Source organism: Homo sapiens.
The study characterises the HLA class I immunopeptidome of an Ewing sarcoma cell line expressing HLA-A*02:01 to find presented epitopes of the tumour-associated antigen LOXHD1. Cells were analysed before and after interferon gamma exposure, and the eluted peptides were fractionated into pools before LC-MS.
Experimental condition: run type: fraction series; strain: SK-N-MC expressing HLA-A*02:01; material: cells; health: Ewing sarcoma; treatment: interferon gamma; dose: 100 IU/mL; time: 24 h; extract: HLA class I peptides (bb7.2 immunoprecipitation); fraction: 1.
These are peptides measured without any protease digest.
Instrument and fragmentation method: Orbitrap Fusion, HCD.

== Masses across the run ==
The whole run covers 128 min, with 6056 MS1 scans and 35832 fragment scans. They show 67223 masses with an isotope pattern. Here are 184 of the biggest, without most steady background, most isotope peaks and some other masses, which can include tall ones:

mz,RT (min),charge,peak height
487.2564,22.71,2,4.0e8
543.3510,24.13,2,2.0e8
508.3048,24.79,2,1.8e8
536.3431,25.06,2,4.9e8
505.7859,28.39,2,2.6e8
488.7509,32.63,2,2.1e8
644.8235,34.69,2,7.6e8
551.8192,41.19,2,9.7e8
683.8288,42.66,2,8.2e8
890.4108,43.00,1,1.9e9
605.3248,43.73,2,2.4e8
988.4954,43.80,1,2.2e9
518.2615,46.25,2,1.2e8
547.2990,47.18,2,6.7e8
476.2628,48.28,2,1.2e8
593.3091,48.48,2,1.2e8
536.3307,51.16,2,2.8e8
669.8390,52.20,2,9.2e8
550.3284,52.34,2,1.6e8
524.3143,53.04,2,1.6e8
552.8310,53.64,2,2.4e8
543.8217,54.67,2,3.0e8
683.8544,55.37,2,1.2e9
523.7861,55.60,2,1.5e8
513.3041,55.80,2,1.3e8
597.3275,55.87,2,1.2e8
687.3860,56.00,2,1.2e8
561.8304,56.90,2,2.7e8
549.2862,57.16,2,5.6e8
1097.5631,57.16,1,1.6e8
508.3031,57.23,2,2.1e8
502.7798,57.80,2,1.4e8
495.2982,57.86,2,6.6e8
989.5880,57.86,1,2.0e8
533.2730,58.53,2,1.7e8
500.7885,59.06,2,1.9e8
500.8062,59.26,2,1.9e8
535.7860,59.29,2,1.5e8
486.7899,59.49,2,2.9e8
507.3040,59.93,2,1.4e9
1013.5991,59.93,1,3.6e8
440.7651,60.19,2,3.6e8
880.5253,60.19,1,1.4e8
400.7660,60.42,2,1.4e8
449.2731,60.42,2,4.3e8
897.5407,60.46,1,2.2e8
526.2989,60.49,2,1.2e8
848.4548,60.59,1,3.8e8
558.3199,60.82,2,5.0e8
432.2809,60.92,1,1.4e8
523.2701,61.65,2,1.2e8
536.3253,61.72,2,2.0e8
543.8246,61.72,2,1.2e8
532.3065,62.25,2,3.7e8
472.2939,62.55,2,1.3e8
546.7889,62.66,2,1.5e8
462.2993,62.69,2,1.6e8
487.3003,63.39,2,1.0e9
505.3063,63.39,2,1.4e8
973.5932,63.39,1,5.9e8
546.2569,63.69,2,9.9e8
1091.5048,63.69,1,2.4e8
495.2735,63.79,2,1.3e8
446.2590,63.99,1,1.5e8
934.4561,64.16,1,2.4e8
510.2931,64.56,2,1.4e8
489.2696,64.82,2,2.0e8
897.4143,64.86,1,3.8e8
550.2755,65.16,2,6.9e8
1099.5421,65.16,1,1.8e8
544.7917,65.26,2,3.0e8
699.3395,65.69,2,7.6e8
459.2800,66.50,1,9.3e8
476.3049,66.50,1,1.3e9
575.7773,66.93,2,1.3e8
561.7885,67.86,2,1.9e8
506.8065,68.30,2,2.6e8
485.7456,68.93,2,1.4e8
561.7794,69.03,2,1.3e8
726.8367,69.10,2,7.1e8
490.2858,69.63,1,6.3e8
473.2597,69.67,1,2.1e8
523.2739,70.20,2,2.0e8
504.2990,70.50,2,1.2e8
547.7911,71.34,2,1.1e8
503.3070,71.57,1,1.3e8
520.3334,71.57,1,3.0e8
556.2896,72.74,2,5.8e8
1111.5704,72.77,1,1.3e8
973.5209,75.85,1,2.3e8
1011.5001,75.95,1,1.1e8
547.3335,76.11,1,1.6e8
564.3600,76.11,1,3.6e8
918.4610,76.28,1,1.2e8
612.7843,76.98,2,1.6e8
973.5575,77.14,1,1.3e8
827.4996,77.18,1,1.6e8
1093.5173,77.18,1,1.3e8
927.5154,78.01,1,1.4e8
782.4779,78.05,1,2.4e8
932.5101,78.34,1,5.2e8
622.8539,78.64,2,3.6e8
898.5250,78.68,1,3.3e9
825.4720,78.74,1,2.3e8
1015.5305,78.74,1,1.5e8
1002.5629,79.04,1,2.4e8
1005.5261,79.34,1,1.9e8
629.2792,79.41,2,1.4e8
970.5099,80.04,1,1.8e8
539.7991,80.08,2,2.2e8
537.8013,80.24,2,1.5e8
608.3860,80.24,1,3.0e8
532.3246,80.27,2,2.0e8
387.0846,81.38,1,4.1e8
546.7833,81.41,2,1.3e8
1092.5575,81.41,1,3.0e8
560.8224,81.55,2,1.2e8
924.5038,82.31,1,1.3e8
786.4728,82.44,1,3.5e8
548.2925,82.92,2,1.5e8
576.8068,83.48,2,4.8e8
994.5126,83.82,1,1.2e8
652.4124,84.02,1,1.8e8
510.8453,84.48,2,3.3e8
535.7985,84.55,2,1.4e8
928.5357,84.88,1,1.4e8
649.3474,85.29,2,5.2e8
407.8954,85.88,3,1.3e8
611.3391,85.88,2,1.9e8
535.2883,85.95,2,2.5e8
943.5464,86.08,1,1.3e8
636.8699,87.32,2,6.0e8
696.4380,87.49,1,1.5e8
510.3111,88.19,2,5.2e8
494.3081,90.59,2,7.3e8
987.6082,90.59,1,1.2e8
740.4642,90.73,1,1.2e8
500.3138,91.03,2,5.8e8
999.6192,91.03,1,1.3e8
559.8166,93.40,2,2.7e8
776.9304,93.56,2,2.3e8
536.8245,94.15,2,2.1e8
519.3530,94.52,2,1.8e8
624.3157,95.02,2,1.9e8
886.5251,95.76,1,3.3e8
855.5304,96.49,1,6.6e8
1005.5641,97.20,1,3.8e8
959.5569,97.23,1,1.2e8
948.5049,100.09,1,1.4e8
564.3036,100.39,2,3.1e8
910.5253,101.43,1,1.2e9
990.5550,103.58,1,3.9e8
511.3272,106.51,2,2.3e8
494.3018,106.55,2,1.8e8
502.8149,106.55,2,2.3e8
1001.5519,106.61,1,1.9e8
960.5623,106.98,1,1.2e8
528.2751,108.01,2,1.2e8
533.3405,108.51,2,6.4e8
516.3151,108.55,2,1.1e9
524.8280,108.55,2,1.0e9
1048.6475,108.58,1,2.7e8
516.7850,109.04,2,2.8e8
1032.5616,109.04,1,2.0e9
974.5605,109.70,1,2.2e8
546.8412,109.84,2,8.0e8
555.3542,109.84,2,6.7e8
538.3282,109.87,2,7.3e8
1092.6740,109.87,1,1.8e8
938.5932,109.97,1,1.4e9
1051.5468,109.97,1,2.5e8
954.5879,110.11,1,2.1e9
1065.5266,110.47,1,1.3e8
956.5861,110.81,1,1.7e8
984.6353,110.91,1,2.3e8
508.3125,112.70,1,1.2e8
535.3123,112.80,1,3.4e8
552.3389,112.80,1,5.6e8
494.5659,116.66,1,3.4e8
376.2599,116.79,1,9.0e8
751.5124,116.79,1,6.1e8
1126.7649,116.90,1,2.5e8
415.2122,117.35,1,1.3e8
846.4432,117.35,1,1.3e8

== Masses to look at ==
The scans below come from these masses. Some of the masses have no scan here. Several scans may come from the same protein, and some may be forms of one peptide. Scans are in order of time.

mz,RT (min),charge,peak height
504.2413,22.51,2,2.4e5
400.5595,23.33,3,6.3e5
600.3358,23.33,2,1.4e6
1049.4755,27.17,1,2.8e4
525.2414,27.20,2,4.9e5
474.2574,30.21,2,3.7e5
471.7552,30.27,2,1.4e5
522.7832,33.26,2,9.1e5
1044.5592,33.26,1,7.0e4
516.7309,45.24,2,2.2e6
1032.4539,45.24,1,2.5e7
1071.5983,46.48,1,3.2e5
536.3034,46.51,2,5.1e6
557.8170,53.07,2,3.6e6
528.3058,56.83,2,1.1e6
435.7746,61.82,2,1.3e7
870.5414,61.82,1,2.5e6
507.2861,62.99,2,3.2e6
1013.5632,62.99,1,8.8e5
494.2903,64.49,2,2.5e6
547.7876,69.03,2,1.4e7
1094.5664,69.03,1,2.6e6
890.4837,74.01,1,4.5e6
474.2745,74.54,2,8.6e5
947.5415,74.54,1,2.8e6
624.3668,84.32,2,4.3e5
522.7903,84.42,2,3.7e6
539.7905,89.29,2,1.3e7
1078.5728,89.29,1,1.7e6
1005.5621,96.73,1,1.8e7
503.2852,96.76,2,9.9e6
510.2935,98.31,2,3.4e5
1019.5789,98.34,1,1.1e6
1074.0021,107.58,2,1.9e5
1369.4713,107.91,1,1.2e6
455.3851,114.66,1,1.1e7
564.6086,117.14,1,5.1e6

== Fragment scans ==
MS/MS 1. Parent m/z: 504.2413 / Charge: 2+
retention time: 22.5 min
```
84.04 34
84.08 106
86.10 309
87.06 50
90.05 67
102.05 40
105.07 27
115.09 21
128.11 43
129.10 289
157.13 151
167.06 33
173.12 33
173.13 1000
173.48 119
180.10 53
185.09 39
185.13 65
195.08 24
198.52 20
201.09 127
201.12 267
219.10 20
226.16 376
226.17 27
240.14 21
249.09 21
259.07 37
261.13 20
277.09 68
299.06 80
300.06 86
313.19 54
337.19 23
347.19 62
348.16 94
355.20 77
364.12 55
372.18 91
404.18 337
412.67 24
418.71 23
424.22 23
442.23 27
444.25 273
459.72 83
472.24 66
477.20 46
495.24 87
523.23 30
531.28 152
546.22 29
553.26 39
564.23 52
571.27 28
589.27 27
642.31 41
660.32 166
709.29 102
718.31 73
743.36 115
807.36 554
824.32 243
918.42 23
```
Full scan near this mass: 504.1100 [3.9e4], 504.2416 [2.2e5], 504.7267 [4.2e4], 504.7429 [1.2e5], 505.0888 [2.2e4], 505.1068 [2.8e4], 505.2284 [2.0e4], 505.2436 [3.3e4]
Fragment matches:
84.04 E-H2O immonium
84.08 K-NH3 immonium
86.10 L/I immonium
90.05 y1
102.05 E immonium
173.13 a2
185.09 SP internal
201.09 y2-H2O
201.12 b2
219.10 y2
226.16 PK internal
249.09 M[+15.9949]E-CO internal
259.07 M[+15.9949]E-H2O internal
261.13 IM[+15.9949] internal
277.09 M[+15.9949]E internal
313.19 SPK internal
337.19 PKE-H2O internal
347.19 y3
348.16 b3
355.20 PKE internal
364.12 M[+15.9949]ES internal
372.18 y7-CH4SO^2
404.18 y7^2
442.23 ESPK internal
444.25 y4
459.72 b8^2
472.24 prec-CH4SO^2
477.20 b4
495.24 prec-H2O^2
531.28 y5
546.22 b5-H2O
564.23 b5
642.31 y6-H2O
660.32 y6
743.36 y7-CH4SO
807.36 y7
918.42 b8
Peptide call: SIM[+15.9949]ESPKEA - almost certain

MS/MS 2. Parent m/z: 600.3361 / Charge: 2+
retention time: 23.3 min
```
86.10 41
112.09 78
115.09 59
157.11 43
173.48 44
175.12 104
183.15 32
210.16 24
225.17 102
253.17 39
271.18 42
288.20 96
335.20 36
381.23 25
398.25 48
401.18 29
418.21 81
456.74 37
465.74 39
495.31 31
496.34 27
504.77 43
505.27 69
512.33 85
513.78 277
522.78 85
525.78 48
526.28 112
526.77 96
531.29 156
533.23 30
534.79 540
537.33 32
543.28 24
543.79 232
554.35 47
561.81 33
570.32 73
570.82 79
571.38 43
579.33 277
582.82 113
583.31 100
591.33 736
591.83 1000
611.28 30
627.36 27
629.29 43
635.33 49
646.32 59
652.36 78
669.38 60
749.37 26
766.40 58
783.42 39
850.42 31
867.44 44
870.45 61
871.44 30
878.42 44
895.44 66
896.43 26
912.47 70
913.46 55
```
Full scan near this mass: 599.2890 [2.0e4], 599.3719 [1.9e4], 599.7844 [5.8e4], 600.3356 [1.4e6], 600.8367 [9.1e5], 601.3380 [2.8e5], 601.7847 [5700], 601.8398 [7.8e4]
Fragment matches:
86.10 L/I immonium
112.09 R-NH3 immonium
253.17 b2-NH3
271.18 y2-NH3
288.20 y2
335.20 b5^2
381.23 b3-NH3
398.25 b3
456.74 b7^2
465.74 y7^2
513.78 y8-NH3^2
525.78 b8-H2O^2
526.28 b8-NH3^2
531.29 y4
534.79 b8^2
537.33 b4-NH3
554.35 b4
591.33 prec-H2O^2
591.83 prec-NH3^2
629.29 y5-NH3
646.32 y5
652.36 b5-NH3
669.38 b5
766.40 b6-NH3
783.42 b6
895.44 b7-NH3
912.47 b7
913.46 y7-NH3
Peptide call: RLQRDNERL - almost certain

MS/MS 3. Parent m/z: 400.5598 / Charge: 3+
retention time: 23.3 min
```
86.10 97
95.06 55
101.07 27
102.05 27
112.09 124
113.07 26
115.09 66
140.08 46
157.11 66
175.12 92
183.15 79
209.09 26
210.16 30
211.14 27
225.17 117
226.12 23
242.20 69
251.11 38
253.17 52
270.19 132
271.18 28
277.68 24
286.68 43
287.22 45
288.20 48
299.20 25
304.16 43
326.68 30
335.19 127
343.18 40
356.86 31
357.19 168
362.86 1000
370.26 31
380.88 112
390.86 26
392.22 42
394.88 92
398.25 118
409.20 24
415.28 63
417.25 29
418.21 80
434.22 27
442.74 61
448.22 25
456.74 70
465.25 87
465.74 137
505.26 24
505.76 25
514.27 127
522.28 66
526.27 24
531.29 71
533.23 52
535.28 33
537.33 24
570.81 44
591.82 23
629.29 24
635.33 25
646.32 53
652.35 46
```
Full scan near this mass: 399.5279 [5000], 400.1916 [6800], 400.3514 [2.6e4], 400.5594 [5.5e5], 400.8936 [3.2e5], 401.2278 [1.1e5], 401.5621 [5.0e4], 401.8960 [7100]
Same neutral mass as scan 2, at another charge and at about the same time. Shared peaks include scan 2's b3, b5^2, b7^2, y2, y4, y5 and y7^2.
Fragment matches:
86.10 L/I immonium
101.07 Q immonium
102.05 E immonium
112.09 R-NH3 immonium
242.20 a2
253.17 b2-NH3
270.19 b2
271.18 y2-NH3
277.68 b4^2
288.20 y2
326.68 b5-NH3^2
335.19 b5^2
370.26 a3
392.22 b6^2
394.88 prec-NH3^3
398.25 b3
417.25 y3
448.22 b7-NH3^2
456.74 b7^2
465.74 y7^2
514.27 y4-NH3
522.28 y8^2
526.27 b8-NH3^2
531.29 y4
537.33 b4-NH3
629.29 y5-NH3
646.32 y5
652.35 b5-NH3
Peptide call: RLQRDNERL - almost certain

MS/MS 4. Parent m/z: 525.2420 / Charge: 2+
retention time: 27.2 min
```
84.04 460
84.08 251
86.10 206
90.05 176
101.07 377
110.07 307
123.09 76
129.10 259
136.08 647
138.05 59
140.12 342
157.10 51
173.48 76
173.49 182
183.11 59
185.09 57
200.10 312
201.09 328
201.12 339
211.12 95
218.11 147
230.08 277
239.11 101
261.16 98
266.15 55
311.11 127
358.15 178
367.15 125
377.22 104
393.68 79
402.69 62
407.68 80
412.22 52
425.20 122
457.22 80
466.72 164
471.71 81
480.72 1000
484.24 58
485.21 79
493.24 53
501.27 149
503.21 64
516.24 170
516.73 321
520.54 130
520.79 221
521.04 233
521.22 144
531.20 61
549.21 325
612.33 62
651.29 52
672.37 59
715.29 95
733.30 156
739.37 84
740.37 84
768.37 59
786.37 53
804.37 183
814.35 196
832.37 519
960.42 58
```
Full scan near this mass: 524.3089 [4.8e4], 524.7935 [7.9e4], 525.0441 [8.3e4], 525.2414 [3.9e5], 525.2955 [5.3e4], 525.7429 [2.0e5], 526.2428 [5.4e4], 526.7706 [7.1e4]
Fragment matches:
84.04 Q-NH3 immonium
90.05 y1
101.07 Q immonium
110.07 H immonium
136.08 Y immonium
157.10 PS-CO internal
185.09 PS internal
200.10 y2-H2O
201.09 y2-NH3
211.12 TH-CO internal
218.11 y2
239.11 TH internal
311.11 b2
358.15 b6-H2O^2
367.15 b6^2
407.68 b7-H2O^2
412.22 PSVQ internal
471.71 b8-H2O^2
480.72 b8^2
484.24 y5-NH3
485.21 b4-CH4SO
493.24 prec-CH4SO^2
501.27 y5
516.24 prec-H2O^2
516.73 prec-NH3^2
521.22 a4
531.20 b4-H2O
549.21 b4
715.29 b6-H2O
733.30 b6
739.37 y7
768.37 b7-CH4SO
804.37 a7
814.35 b7-H2O
832.37 b7
960.42 b8
Peptide call: YM[+15.9949]THPSVQA - almost certain

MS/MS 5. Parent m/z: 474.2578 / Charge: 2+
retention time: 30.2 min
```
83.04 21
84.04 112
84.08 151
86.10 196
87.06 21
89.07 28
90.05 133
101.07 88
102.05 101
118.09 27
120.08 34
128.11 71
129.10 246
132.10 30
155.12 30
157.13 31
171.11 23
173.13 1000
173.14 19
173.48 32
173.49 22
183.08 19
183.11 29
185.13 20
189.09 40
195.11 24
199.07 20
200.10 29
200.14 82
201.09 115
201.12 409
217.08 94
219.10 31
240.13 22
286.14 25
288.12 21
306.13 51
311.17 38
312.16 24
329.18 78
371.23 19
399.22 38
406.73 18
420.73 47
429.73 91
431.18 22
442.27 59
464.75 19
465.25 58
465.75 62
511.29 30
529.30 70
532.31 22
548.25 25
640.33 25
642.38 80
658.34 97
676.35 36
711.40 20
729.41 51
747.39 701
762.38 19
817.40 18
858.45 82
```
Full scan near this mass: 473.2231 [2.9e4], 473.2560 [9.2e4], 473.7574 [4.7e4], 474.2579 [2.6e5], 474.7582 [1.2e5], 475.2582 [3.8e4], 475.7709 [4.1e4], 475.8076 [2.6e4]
Fragment matches:
84.04 E-H2O immonium
84.08 K-NH3 immonium
86.10 L/I immonium
90.05 y1
102.05 E immonium
171.11 VA internal
173.13 a2
183.11 b2-H2O
189.09 SE-CO internal
199.07 SE-H2O internal
200.14 AK internal
201.09 y2-H2O
201.12 b2
217.08 SE internal
219.10 y2
288.12 y3-H2O
306.13 y3
311.17 AKE-H2O internal
329.18 AKE internal
371.23 KEI internal
420.73 b8-H2O^2
429.73 b8^2
442.27 AKEI internal
465.25 prec-H2O^2
465.75 prec-H2O^2 isotope
511.29 b5-H2O
529.30 b5
548.25 y5
642.38 b6
658.34 y6-H2O
676.35 y6
711.40 b7-H2O
729.41 b7
747.39 y7
858.45 b8
Peptide call: TVAKEISEA - almost certain

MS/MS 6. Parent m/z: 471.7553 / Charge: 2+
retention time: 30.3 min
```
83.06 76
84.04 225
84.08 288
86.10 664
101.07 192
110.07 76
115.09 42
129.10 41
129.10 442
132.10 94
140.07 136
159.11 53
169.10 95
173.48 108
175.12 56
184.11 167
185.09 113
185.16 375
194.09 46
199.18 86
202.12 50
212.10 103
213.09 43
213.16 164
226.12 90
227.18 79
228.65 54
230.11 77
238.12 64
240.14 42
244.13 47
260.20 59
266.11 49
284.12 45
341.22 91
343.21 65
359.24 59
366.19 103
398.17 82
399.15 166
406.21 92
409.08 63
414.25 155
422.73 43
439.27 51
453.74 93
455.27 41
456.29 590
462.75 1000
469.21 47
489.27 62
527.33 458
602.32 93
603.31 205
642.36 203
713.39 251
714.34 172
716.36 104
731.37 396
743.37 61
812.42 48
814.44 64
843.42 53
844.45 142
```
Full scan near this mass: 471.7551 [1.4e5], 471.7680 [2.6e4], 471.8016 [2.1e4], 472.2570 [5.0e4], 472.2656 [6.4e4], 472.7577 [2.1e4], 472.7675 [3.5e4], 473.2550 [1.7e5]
Fragment matches:
84.04 Q-NH3 immonium
86.10 L/I immonium
101.07 a1
132.10 y1
169.10 AP internal
202.12 a2
212.10 b2-H2O
213.09 b2-NH3
228.65 y4^2
230.11 b2
240.14 APA internal
284.12 b3-NH3
359.24 y3
398.17 b4-H2O
399.15 b4-NH3
406.21 b8^2
439.27 y4-NH3
456.29 y4
462.75 prec-H2O^2
469.21 b5-H2O
527.33 y5
642.36 y6
713.39 y7
814.44 y8
Peptide call: QTADAPARL - almost certain
Looks chimeric with: VLQNGGDKL (2+), giving b2 213.16, y2 260.20, b3 341.22, y5 489.27, y6 603.31, y7 731.37, b8 812.42, y8 844.45

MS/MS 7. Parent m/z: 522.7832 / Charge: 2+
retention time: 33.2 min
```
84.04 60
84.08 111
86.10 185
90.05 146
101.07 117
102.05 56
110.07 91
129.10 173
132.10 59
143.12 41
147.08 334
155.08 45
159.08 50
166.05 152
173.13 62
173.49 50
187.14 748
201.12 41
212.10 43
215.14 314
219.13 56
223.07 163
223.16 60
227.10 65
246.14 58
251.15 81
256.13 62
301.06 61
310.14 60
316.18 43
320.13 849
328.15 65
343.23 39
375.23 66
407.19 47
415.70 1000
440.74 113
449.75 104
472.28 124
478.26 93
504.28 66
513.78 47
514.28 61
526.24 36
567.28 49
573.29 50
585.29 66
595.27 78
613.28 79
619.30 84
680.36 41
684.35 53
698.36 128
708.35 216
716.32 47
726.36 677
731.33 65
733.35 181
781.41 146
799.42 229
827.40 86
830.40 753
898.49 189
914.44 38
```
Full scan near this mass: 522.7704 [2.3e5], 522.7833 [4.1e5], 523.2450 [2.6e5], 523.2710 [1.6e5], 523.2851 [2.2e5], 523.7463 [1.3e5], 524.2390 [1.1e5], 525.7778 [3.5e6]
Fragment matches:
84.04 E-H2O immonium
84.08 K-NH3 immonium
86.10 L/I immonium
90.05 y1
102.05 E immonium
147.08 y2
187.14 a2
215.14 b2
246.14 y3
310.14 PET-H2O internal
328.15 PET internal
343.23 b3
440.74 b8-H2O^2
449.75 b8^2
472.28 b4
478.26 b9^2
513.78 prec-H2O^2
573.29 y6
680.36 b6-H2O
698.36 b6
781.41 b7-H2O
799.42 b7
898.49 b8
Peptide call: TLKEPETVGA - almost certain

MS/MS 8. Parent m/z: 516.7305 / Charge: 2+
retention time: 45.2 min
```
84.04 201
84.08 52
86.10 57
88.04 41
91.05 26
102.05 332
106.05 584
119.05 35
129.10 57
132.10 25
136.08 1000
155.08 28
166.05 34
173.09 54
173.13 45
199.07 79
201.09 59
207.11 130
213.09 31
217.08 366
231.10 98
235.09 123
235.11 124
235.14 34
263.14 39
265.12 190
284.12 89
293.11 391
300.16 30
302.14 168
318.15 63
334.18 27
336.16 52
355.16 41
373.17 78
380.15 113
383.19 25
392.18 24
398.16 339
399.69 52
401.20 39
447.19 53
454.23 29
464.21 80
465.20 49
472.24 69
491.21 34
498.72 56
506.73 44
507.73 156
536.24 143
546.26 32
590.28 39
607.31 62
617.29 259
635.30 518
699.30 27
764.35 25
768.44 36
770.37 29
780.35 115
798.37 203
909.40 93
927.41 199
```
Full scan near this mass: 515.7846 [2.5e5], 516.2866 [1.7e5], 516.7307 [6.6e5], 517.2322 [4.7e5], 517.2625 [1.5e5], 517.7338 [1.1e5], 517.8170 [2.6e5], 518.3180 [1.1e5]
Fragment matches:
84.04 E-H2O immonium
88.04 y1-H2O
102.05 E immonium
106.05 y1
136.08 Y immonium
155.08 AT-H2O internal
173.09 AT internal
201.09 EA internal
207.11 a2
213.09 TE-H2O internal
217.08 y2-H2O
231.10 TE internal
235.09 y2
235.11 b2
235.14 VY-CO internal
263.14 VY internal
265.12 YE-CO internal
284.12 ATE-H2O internal
293.11 YE internal
300.16 EAV internal
302.14 ATE internal
318.15 b3-H2O
334.18 AVY internal
336.16 b3
373.17 ATEA internal
380.15 y3-H2O
392.18 VYE internal
398.16 y3
401.20 TEAV internal
447.19 b4-H2O
465.20 b4
507.73 prec-H2O^2
536.24 b5
607.31 a6
617.29 b6-H2O
635.30 b6
770.37 a7
780.35 b7-H2O
798.37 b7
909.40 b8-H2O
927.41 b8
Peptide call: YATEAVYES - almost certain

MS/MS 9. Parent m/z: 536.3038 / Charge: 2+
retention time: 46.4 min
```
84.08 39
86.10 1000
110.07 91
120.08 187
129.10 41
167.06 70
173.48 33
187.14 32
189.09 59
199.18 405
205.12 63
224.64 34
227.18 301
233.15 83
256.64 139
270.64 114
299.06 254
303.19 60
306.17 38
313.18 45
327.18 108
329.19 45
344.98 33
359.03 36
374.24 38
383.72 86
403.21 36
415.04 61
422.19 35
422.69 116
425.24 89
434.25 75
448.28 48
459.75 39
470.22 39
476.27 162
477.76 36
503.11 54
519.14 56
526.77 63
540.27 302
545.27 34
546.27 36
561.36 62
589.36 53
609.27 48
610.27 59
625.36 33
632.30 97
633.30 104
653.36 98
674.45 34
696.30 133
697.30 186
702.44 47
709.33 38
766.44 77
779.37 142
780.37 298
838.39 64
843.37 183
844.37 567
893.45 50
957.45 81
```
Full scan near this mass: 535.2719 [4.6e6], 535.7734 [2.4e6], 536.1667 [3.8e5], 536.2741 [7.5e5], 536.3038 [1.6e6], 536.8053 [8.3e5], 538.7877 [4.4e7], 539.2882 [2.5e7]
Fragment matches:
86.10 L/I immonium
110.07 H immonium
205.12 y2
270.64 b4^2
306.17 y3
327.18 b5^2
383.72 b6^2
403.21 b3
425.24 b7-H2O^2
434.25 b7^2
476.27 b4-CH4SO
477.76 b8^2
540.27 b4
589.36 b5-CH4SO
625.36 a5
653.36 b5
702.44 b6-CH4SO
766.44 b6
Peptide call: RM[+15.9949]VHILTSV - almost certain
Looks chimeric with: ILFSSEM[+15.9949]RA (2+), giving b2 227.18, b3 374.24, y5 609.27, y6 696.30, y7 843.37

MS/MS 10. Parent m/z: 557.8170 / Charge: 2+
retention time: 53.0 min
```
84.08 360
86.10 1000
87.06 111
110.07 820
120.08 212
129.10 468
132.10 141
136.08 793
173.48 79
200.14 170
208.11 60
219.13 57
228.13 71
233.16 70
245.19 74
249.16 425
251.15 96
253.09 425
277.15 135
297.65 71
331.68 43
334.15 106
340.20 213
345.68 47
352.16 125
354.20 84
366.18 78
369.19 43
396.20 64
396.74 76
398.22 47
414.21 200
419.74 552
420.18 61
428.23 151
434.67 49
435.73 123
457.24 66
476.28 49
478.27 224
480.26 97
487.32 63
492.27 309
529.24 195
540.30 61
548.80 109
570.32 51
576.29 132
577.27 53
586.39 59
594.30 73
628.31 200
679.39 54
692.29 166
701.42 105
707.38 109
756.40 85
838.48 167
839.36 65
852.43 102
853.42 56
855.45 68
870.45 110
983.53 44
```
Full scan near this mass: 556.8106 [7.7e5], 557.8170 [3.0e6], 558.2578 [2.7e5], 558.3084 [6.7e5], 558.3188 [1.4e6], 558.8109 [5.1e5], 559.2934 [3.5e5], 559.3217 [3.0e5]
Fragment matches:
84.08 K-NH3 immonium
86.10 L/I immonium
87.06 N immonium
110.07 H immonium
132.10 y1
136.08 Y immonium
200.14 NI-CO internal
228.13 NI internal
245.19 y2
249.16 a2
251.15 LH internal
253.09 HD internal
277.15 b2
352.16 HDV internal
366.18 LHD internal
396.20 b3-H2O
414.21 b3
419.74 y7^2
435.73 b7^2
457.24 DVKN internal
476.28 y8^2
480.26 HDVK internal
487.32 y4
492.27 b8^2
529.24 b4
586.39 y5
628.31 b5
701.42 y6
756.40 b6
838.48 y7
852.43 b7-H2O
853.42 b7-NH3
870.45 b7
983.53 b8
Peptide call: YLHDVKNIL - almost certain

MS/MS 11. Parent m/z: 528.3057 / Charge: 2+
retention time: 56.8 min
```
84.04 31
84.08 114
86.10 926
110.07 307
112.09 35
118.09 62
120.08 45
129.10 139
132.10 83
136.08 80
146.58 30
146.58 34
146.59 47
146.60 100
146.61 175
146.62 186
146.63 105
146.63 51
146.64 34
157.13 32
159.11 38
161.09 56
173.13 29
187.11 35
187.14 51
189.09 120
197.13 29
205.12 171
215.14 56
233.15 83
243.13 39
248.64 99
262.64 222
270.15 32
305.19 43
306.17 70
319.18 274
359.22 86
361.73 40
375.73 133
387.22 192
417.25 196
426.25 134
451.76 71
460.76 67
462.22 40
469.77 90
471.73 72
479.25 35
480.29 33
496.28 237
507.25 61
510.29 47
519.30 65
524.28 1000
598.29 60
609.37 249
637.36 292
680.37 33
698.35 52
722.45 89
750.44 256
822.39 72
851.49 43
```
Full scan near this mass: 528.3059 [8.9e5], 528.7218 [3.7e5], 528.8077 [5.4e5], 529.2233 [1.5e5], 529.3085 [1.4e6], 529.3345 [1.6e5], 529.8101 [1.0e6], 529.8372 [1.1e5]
Relative to scan 9, this peptide measures about 16.00 Da lighter. The peaks in common include scan 9's y2 and y3. Shifted by that mass, divided by the ion's charge: that scan's b3 to 387.22, b4 to 524.28, b4^2 to 262.64, b5 to 637.36, b5^2 to 319.18.
Fragment matches:
86.10 L/I immonium
110.07 H immonium
112.09 R-NH3 immonium
118.09 y1
161.09 TS-CO internal
187.11 y2-H2O
187.14 LT-CO internal
189.09 TS internal
197.13 LT-H2O internal
205.12 y2
215.14 LT internal
262.64 b4^2
306.17 y3
319.18 b5^2
359.22 a3
375.73 b6^2
387.22 b3
417.25 b7-H2O^2
426.25 b7^2
460.76 b8-H2O^2
469.77 b8^2
496.28 a4
507.25 b4-NH3
519.30 prec-H2O^2
524.28 b4
609.37 a5
637.36 b5
722.45 a6
750.44 b6
851.49 b7
Peptide call: RMVHILTSV - almost certain

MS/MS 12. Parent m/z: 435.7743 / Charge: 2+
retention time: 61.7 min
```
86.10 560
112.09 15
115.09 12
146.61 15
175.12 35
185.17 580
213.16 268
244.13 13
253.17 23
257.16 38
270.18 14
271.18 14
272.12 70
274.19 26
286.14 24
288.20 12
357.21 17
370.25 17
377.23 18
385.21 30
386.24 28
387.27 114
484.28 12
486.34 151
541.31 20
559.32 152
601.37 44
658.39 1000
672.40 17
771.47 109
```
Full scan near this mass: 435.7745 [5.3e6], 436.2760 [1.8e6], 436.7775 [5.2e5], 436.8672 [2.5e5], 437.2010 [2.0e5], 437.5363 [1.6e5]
Fragment matches:
86.10 L/I immonium
112.09 R-NH3 immonium
185.17 a2
213.16 b2
257.16 y2-NH3
270.18 b3
272.12 GDV internal
274.19 y2
286.14 IGD internal
357.21 a4
370.25 y3-NH3
377.23 b7^2
385.21 b4
386.24 y7^2
387.27 y3
484.28 b5
486.34 y4
601.37 y5
658.39 y6
771.47 y7
Peptide call: VIGDVIRV - almost certain

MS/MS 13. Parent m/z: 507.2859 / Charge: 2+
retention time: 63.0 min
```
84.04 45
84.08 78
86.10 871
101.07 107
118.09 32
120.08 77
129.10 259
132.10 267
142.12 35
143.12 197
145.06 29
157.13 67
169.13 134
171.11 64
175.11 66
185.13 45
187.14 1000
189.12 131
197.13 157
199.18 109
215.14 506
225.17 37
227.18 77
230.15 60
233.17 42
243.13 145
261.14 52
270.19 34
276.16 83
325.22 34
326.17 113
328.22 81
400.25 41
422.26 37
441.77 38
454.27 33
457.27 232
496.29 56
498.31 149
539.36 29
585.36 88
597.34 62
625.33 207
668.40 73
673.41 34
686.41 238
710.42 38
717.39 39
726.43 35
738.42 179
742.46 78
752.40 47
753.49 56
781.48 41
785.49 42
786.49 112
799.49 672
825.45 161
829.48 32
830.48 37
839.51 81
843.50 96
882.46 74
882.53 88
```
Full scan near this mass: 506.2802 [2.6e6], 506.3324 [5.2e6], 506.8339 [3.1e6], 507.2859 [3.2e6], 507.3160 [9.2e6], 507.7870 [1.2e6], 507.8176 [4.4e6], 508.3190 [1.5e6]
Fragment matches:
84.04 E-H2O immonium
86.10 L/I immonium
132.10 y1
171.11 y2-H2O
189.12 y2
270.19 b2
276.16 y3
496.29 b4
597.34 a5
625.33 b5
710.42 a6
738.42 b6
825.45 b7
882.46 b8
Peptide call: RLPEEISGL - almost certain
Looks chimeric with: TLLTKPVEI (2+), giving b2 215.14, y2 261.14, b3 328.22, y4 457.27, y5 585.36, y6 686.41, b7 753.49, y7 799.49, b8 882.53

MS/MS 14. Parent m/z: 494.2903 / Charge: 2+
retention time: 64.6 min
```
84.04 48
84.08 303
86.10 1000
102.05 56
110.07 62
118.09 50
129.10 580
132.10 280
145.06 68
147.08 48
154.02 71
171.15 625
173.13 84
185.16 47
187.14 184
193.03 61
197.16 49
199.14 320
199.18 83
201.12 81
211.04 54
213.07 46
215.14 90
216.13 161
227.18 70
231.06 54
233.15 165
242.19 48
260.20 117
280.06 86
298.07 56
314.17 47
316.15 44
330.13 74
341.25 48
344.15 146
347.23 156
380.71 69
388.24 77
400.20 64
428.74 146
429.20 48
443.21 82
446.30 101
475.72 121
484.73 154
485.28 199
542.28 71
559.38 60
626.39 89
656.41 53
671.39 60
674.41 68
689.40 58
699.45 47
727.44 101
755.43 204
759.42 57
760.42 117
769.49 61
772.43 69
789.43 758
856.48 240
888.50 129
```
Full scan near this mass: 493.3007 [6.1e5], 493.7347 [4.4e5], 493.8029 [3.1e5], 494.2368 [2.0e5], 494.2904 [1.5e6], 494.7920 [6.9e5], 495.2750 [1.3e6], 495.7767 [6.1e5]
Fragment matches:
84.08 K-NH3 immonium
86.10 L/I immonium
132.10 y1
171.15 a2
199.14 b2
215.14 y4-NH3^2
216.13 SK internal
231.06 DD internal
242.19 y2-H2O
260.20 y2
314.17 b3
330.13 VDD internal
344.15 DDI internal
347.23 y3
428.74 b8^2
429.20 b4
443.21 VDDI internal
446.30 y4
485.28 prec-H2O^2
542.28 b5
559.38 y5
674.41 y6
789.43 y7
856.48 b8
888.50 y8
Peptide call: VVDDIVSKL - almost certain

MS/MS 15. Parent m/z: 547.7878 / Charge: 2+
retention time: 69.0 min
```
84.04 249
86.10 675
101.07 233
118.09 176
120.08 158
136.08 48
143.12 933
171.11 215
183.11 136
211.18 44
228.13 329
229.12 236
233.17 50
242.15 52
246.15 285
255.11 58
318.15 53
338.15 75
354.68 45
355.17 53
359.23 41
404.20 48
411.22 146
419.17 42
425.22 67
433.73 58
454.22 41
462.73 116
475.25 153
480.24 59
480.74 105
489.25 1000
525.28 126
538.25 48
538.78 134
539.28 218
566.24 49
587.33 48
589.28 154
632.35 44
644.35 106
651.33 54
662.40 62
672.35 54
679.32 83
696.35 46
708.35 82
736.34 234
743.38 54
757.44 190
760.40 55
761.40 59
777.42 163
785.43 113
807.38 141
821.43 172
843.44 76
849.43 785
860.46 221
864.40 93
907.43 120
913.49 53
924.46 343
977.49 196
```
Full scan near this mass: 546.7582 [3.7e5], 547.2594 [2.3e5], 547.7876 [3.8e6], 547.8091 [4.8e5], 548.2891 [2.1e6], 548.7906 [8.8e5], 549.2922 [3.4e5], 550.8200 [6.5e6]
Fragment matches:
84.04 Q-NH3 immonium
86.10 L/I immonium
101.07 Q immonium
118.09 y1
120.08 F immonium
143.12 a2
171.11 b2
228.13 y2-H2O
229.12 y2-NH3
242.15 LQ internal
246.15 y2
318.15 b3
359.23 y3
419.17 M[+15.9949]DR internal
425.22 b7^2
454.22 y7-NH3^2
462.73 y7^2
480.24 b8-H2O^2
480.74 b8-NH3^2
489.25 b8^2
525.28 b5-CH4SO
538.78 prec-H2O^2
539.28 prec-NH3^2
566.24 M[+15.9949]DRF internal
589.28 b5
662.40 y5
672.35 b6-CH4SO
708.35 a6
736.34 b6
760.40 y6-NH3
777.42 y6
785.43 b7-CH4SO
821.43 a7
849.43 b7
860.46 y7-CH4SO
907.43 y7-NH3
913.49 b8-CH4SO
924.46 y7
977.49 b8
Peptide call: GIM[+15.9949]DRFLQV - almost certain

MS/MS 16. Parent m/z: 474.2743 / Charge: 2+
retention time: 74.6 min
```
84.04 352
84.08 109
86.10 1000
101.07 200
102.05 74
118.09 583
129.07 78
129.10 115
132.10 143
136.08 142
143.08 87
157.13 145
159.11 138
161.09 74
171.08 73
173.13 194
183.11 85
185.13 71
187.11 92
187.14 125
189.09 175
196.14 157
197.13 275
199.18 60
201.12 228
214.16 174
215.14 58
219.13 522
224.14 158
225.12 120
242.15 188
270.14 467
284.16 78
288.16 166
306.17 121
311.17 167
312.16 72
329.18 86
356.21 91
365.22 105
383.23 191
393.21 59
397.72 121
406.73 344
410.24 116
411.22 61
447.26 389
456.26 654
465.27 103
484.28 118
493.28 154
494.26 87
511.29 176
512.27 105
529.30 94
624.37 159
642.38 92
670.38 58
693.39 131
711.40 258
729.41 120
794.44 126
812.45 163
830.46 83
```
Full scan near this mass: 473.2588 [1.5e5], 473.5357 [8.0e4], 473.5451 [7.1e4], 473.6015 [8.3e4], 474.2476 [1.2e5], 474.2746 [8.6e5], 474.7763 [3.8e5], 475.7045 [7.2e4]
Fragment matches:
84.04 Q-NH3 immonium
86.10 L/I immonium
101.07 a1
118.09 y1
159.11 SV-CO internal
161.09 ST-CO internal
171.08 ST-H2O internal
187.11 SV internal
187.14 TL-CO internal
189.09 ST internal
197.13 TL-H2O internal
201.12 y2-H2O
214.16 a2
215.14 TL internal
219.13 y2
224.14 b2-H2O
225.12 b2-NH3
242.15 b2
288.16 y3-H2O
306.17 y3
311.17 b3-H2O
312.16 b3-NH3
329.18 b3
410.24 b4-H2O
411.22 b4-NH3
465.27 prec-H2O^2
511.29 b5-H2O
512.27 b5-NH3
529.30 b5
624.37 b6-H2O
642.38 b6
711.40 b7-H2O
729.41 b7
812.45 b8-H2O
830.46 b8
Peptide call: QLSVTLSTV - almost certain

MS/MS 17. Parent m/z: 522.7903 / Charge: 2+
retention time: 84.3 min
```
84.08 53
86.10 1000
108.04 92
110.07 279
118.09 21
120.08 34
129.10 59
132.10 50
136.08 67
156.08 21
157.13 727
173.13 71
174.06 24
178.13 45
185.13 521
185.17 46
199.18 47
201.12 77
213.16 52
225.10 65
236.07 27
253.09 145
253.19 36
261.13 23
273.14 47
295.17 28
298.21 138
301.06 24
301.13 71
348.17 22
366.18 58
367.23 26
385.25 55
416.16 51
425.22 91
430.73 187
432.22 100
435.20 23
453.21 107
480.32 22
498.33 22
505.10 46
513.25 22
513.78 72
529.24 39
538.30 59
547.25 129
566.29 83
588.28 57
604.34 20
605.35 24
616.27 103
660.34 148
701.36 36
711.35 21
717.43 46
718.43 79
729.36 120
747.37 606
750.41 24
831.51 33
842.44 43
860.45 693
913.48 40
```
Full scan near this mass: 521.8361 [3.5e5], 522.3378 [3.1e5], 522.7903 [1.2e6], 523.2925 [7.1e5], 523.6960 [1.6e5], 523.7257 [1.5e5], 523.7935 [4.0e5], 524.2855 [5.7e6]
Fragment matches:
86.10 L/I immonium
110.07 H immonium
132.10 y1
136.08 Y immonium
157.13 a2
173.13 LS-CO internal
185.13 b2
201.12 LS internal
225.10 DH-CO internal
253.09 DH internal
273.14 HY-CO internal
295.17 y2
298.21 b3
301.13 HY internal
366.18 LDH internal
367.23 b4-H2O
385.25 b4
416.16 DHY internal
430.73 y7^2
432.22 y3
453.21 SLDH internal
480.32 b5-H2O
498.33 b5
513.78 prec-H2O^2
529.24 y4-H2O
547.25 y4
660.34 y5
729.36 y6-H2O
747.37 y6
750.41 b7
842.44 y7-H2O
860.45 y7
913.48 b8
Peptide call: ALLSLDHYI - almost certain

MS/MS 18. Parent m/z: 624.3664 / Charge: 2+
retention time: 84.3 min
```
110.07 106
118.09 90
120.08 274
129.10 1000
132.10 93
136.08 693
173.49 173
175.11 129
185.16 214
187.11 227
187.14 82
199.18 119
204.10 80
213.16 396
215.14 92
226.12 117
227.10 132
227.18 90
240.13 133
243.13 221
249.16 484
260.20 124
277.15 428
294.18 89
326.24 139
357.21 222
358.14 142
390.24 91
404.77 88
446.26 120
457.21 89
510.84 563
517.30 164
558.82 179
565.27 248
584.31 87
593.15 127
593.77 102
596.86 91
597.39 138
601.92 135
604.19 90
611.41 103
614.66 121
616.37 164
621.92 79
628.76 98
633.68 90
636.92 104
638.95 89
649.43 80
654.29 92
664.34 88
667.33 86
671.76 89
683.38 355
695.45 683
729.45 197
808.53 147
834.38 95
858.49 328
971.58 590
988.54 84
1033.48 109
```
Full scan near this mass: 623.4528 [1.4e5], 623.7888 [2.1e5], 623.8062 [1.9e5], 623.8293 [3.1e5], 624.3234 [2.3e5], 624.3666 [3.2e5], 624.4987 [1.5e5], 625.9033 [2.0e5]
Fragment matches:
132.10 y1
136.08 Y immonium
249.16 a2
260.20 y2
277.15 b2
390.24 b3
446.26 y4
517.30 y5
558.82 b10^2
616.37 y6
729.45 y7
858.49 y8
971.58 y9
988.54 b9
Peptide call: YLIEIVAGEKL - almost certain
Looks chimeric with: ILPEMVGSM[+15.9949]VGV (2+), giving y1 118.09, y2 175.11, b2 227.18, y6 565.27, b5 584.31, y7 664.34, b6 683.38

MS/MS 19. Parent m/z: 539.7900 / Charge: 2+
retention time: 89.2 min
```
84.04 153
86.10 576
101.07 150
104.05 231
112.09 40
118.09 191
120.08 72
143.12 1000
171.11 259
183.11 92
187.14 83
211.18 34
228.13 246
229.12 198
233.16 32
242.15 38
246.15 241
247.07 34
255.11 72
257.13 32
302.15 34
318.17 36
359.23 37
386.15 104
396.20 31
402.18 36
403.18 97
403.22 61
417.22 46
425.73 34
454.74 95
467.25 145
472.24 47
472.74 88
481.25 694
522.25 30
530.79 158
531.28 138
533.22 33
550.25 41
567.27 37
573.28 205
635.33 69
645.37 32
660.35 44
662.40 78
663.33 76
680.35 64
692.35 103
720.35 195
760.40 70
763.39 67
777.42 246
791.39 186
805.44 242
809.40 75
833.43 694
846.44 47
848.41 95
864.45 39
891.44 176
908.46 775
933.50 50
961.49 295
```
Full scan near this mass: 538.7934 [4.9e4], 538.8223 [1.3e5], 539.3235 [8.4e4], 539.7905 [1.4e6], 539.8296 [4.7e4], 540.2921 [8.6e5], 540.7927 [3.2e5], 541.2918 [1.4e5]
Against scan 15, this peptide measures about 16.00 Da lighter. Shared peaks include scan 15's b2, y1, y2, y3, y5 and y6. Moved by the same mass, divided by the ion's charge: that scan's b3 to 302.15, b5 to 573.28, b6 to 720.35, b7 to 833.43, b7^2 to 417.22.
Fragment matches:
84.04 Q-NH3 immonium
86.10 L/I immonium
101.07 Q immonium
104.05 M immonium
112.09 R-NH3 immonium
118.09 y1
120.08 F immonium
143.12 a2
171.11 b2
228.13 y2-H2O
229.12 y2-NH3
242.15 LQ internal
246.15 y2
247.07 MD internal
302.15 b3
359.23 y3
403.18 MDR internal
417.22 b7^2
454.74 y7^2
472.24 b8-H2O^2
472.74 b8-NH3^2
481.25 b8^2
530.79 prec-H2O^2
531.28 prec-NH3^2
550.25 MDRF internal
573.28 b5
645.37 y5-NH3
662.40 y5
692.35 a6
720.35 b6
760.40 y6-NH3
777.42 y6
805.44 a7
833.43 b7
891.44 y7-NH3
908.46 y7
933.50 a8
961.49 b8
Peptide call: GIMDRFLQV - almost certain

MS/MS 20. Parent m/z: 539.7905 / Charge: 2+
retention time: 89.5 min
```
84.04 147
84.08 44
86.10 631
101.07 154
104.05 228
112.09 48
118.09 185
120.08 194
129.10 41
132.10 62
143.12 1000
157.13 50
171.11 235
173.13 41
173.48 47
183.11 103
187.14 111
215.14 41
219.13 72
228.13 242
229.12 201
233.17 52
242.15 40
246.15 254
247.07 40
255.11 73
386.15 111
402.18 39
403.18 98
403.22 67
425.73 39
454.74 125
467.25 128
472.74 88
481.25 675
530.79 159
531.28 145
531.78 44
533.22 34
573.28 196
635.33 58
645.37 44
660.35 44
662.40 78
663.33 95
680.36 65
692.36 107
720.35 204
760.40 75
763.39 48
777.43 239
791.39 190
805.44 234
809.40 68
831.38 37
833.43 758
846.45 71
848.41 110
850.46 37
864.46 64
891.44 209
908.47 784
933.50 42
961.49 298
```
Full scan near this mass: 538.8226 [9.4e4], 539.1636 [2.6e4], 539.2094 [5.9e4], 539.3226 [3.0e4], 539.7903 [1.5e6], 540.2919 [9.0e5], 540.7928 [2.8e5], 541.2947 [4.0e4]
Same precursor as scan 19 and at about the same time. Shared peaks include scan 19's b8, b8^2, y1, y2, y5, y6, y7 and y7^2.
Fragment matches:
84.04 Q-NH3 immonium
86.10 L/I immonium
101.07 Q immonium
104.05 M immonium
112.09 R-NH3 immonium
118.09 y1
120.08 F immonium
143.12 a2
171.11 b2
228.13 y2-H2O
229.12 y2-NH3
242.15 LQ internal
246.15 y2
247.07 MD internal
403.18 MDR internal
454.74 y7^2
472.74 b8-NH3^2
481.25 b8^2
530.79 prec-H2O^2
573.28 b5
645.37 y5-NH3
662.40 y5
692.36 a6
720.35 b6
760.40 y6-NH3
777.43 y6
805.44 a7
833.43 b7
891.44 y7-NH3
908.47 y7
933.50 a8
961.49 b8
Peptide call: GIMDRFLQV - almost certain

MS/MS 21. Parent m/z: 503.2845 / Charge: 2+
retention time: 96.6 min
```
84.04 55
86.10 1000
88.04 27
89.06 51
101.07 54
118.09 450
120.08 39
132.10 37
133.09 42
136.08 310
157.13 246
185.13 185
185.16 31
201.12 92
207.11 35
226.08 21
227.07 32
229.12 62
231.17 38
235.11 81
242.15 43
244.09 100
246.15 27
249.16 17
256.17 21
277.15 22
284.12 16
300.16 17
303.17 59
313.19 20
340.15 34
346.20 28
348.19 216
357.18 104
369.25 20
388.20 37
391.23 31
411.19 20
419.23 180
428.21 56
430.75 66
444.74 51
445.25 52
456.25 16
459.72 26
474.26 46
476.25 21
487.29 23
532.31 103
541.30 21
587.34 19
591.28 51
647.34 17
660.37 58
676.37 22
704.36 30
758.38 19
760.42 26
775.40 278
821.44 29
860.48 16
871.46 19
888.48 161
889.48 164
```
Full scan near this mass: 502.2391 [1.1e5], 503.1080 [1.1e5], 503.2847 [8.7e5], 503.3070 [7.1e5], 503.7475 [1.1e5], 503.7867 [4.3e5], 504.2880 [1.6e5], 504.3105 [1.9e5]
Fragment matches:
84.04 Q-NH3 immonium
86.10 L/I immonium
88.04 D immonium
101.07 Q immonium
118.09 y1
136.08 Y immonium
157.13 a2
185.13 b2
201.12 DI-CO internal
207.11 YA-CO internal
229.12 DI internal
231.17 y2
235.11 YA internal
242.15 LQ internal
244.09 QD internal
249.16 LY-CO internal
277.15 LY internal
313.19 ALQ internal
346.20 y3
348.19 b3
357.18 LQD internal
391.23 a4
419.23 b4
428.21 ALQD internal
456.25 y4-H2O
474.26 y4
476.25 YALQ internal
532.31 b5
587.34 y5
660.37 b6
758.38 b7-NH3
775.40 b7
821.44 y7
860.48 a8
871.46 b8-NH3
888.48 b8
889.48 b8 isotope
Peptide call: ALYALQDIV - almost certain

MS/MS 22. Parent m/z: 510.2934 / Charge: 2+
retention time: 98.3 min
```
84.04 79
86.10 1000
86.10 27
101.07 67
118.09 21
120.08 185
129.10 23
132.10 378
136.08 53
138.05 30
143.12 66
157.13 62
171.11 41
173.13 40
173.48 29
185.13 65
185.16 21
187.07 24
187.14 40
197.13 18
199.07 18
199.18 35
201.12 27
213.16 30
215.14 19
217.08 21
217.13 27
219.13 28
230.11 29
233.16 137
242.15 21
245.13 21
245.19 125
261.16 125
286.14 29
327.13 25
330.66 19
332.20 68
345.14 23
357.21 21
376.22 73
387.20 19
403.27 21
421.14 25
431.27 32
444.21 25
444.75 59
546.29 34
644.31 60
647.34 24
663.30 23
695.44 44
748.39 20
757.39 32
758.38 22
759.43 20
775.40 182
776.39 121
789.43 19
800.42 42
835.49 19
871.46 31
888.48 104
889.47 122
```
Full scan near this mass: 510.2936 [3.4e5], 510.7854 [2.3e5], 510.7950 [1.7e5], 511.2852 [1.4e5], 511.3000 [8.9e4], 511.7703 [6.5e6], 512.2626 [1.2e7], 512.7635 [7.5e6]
Fragment matches:
84.04 Q-NH3 immonium
86.10 L/I immonium
101.07 Q immonium
120.08 F immonium
132.10 y1
143.12 AV-CO internal
157.13 LA-CO internal
171.11 AV internal
185.13 LA internal
199.07 DT-H2O internal
217.08 DT internal
230.11 TQ internal
233.16 a2
242.15 QL internal
245.19 y2
261.16 b2
286.14 AVD internal
327.13 DTQ-H2O internal
332.20 b3
345.14 DTQ internal
403.27 a4
431.27 b4
546.29 b5
647.34 b6
757.39 b7-H2O
758.38 b7-NH3
759.43 y7
775.40 b7
871.46 b8-NH3
888.48 b8
Peptide call: FLAVDTQLL - almost certain

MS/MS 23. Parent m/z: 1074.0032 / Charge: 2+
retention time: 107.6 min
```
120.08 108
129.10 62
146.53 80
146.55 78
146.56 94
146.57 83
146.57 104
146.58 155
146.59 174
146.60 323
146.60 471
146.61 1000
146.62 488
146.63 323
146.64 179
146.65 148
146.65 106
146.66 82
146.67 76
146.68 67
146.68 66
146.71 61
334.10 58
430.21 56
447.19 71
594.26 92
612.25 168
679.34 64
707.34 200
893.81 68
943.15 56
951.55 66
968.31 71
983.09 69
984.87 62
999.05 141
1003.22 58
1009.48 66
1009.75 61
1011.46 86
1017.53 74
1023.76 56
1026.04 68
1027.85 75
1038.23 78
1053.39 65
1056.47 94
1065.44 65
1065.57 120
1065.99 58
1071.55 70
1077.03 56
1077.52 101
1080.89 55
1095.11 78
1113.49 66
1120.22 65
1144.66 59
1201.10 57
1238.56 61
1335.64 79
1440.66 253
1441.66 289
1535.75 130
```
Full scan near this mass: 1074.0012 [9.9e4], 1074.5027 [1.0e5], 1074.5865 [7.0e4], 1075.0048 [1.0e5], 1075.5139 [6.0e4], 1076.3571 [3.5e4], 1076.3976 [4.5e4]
Fragment matches: nothing assigned
Peptide call: no confident match

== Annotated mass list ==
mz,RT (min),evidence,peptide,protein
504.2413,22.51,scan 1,SIM[+15.9949]ESPKEA,FOCAD
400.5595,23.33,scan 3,RLQRDNERL,AMOTL2
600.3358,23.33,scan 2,RLQRDNERL,AMOTL2
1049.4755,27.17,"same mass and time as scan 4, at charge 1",YM[+15.9949]THPSVQA,ATXN2
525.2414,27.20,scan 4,YM[+15.9949]THPSVQA,ATXN2
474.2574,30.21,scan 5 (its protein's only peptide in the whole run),TVAKEISEA,NSL1 (rests on one peptide)
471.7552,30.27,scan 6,QTADAPARL,AMOTL2
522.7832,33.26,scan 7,TLKEPETVGA,PCM1
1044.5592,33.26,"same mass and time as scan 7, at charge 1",TLKEPETVGA,PCM1
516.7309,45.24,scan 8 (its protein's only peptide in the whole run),YATEAVYES,CTTN (rests on one peptide)
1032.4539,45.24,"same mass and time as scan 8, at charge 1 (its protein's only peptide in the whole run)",YATEAVYES,CTTN (rests on one peptide)
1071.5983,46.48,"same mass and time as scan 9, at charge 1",RM[+15.9949]VHILTSV,ATXN2
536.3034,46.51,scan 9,RM[+15.9949]VHILTSV,ATXN2
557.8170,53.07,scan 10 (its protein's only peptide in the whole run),YLHDVKNIL,PREP (rests on one peptide)
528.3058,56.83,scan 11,RMVHILTSV,ATXN2
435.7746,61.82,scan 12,VIGDVIRV,DDX21
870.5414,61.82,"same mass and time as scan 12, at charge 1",VIGDVIRV,DDX21
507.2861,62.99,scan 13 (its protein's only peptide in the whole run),RLPEEISGL,LRRC1 (rests on one peptide)
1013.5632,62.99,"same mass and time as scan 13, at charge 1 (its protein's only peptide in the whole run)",RLPEEISGL,LRRC1 (rests on one peptide)
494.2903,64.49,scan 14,VVDDIVSKL,DBF4
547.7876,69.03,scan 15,GIM[+15.9949]DRFLQV,CCNB2
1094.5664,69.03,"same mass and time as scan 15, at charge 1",GIM[+15.9949]DRFLQV,CCNB2
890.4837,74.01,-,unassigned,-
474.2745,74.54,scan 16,QLSVTLSTV,GRINA
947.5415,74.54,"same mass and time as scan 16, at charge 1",QLSVTLSTV,GRINA
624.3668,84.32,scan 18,YLIEIVAGEKL,DIXDC1
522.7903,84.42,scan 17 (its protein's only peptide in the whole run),ALLSLDHYI,GPR146 (rests on one peptide)
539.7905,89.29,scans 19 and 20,GIMDRFLQV,CCNB2
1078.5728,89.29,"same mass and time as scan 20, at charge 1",GIMDRFLQV,CCNB2
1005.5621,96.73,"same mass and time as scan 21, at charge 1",ALYALQDIV,PCM1
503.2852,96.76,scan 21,ALYALQDIV,PCM1
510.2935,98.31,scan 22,FLAVDTQLL,GRINA
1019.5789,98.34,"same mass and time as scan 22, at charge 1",FLAVDTQLL,GRINA
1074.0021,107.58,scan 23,unassigned,-
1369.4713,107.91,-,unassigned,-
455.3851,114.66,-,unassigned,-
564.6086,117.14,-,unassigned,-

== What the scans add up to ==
- Scans 2, 3 and 6: 2 peptides of Angiomotin-like protein 2 (AMOTL2, Q9Y2J4). These scans cover residues 323-331 and 691-699 of its 779 residues.
- Scans 4, 9 and 11: 2 peptides of Ataxin-2 (ATXN2, Q99700). These scans cover residues 267-275 and 1299-1307 of its 1313 residues.
- Scans 7 and 21: 2 peptides of Pericentriolar material 1 protein (PCM1, Q15154). These scans cover residues 1422-1430 and 2012-2021 of its 2024 residues.
- Scans 16 and 22: 2 peptides of Protein lifeguard 1 (GRINA, Q7Z429). These scans cover residues 172-180 and 323-331 of its 371 residues.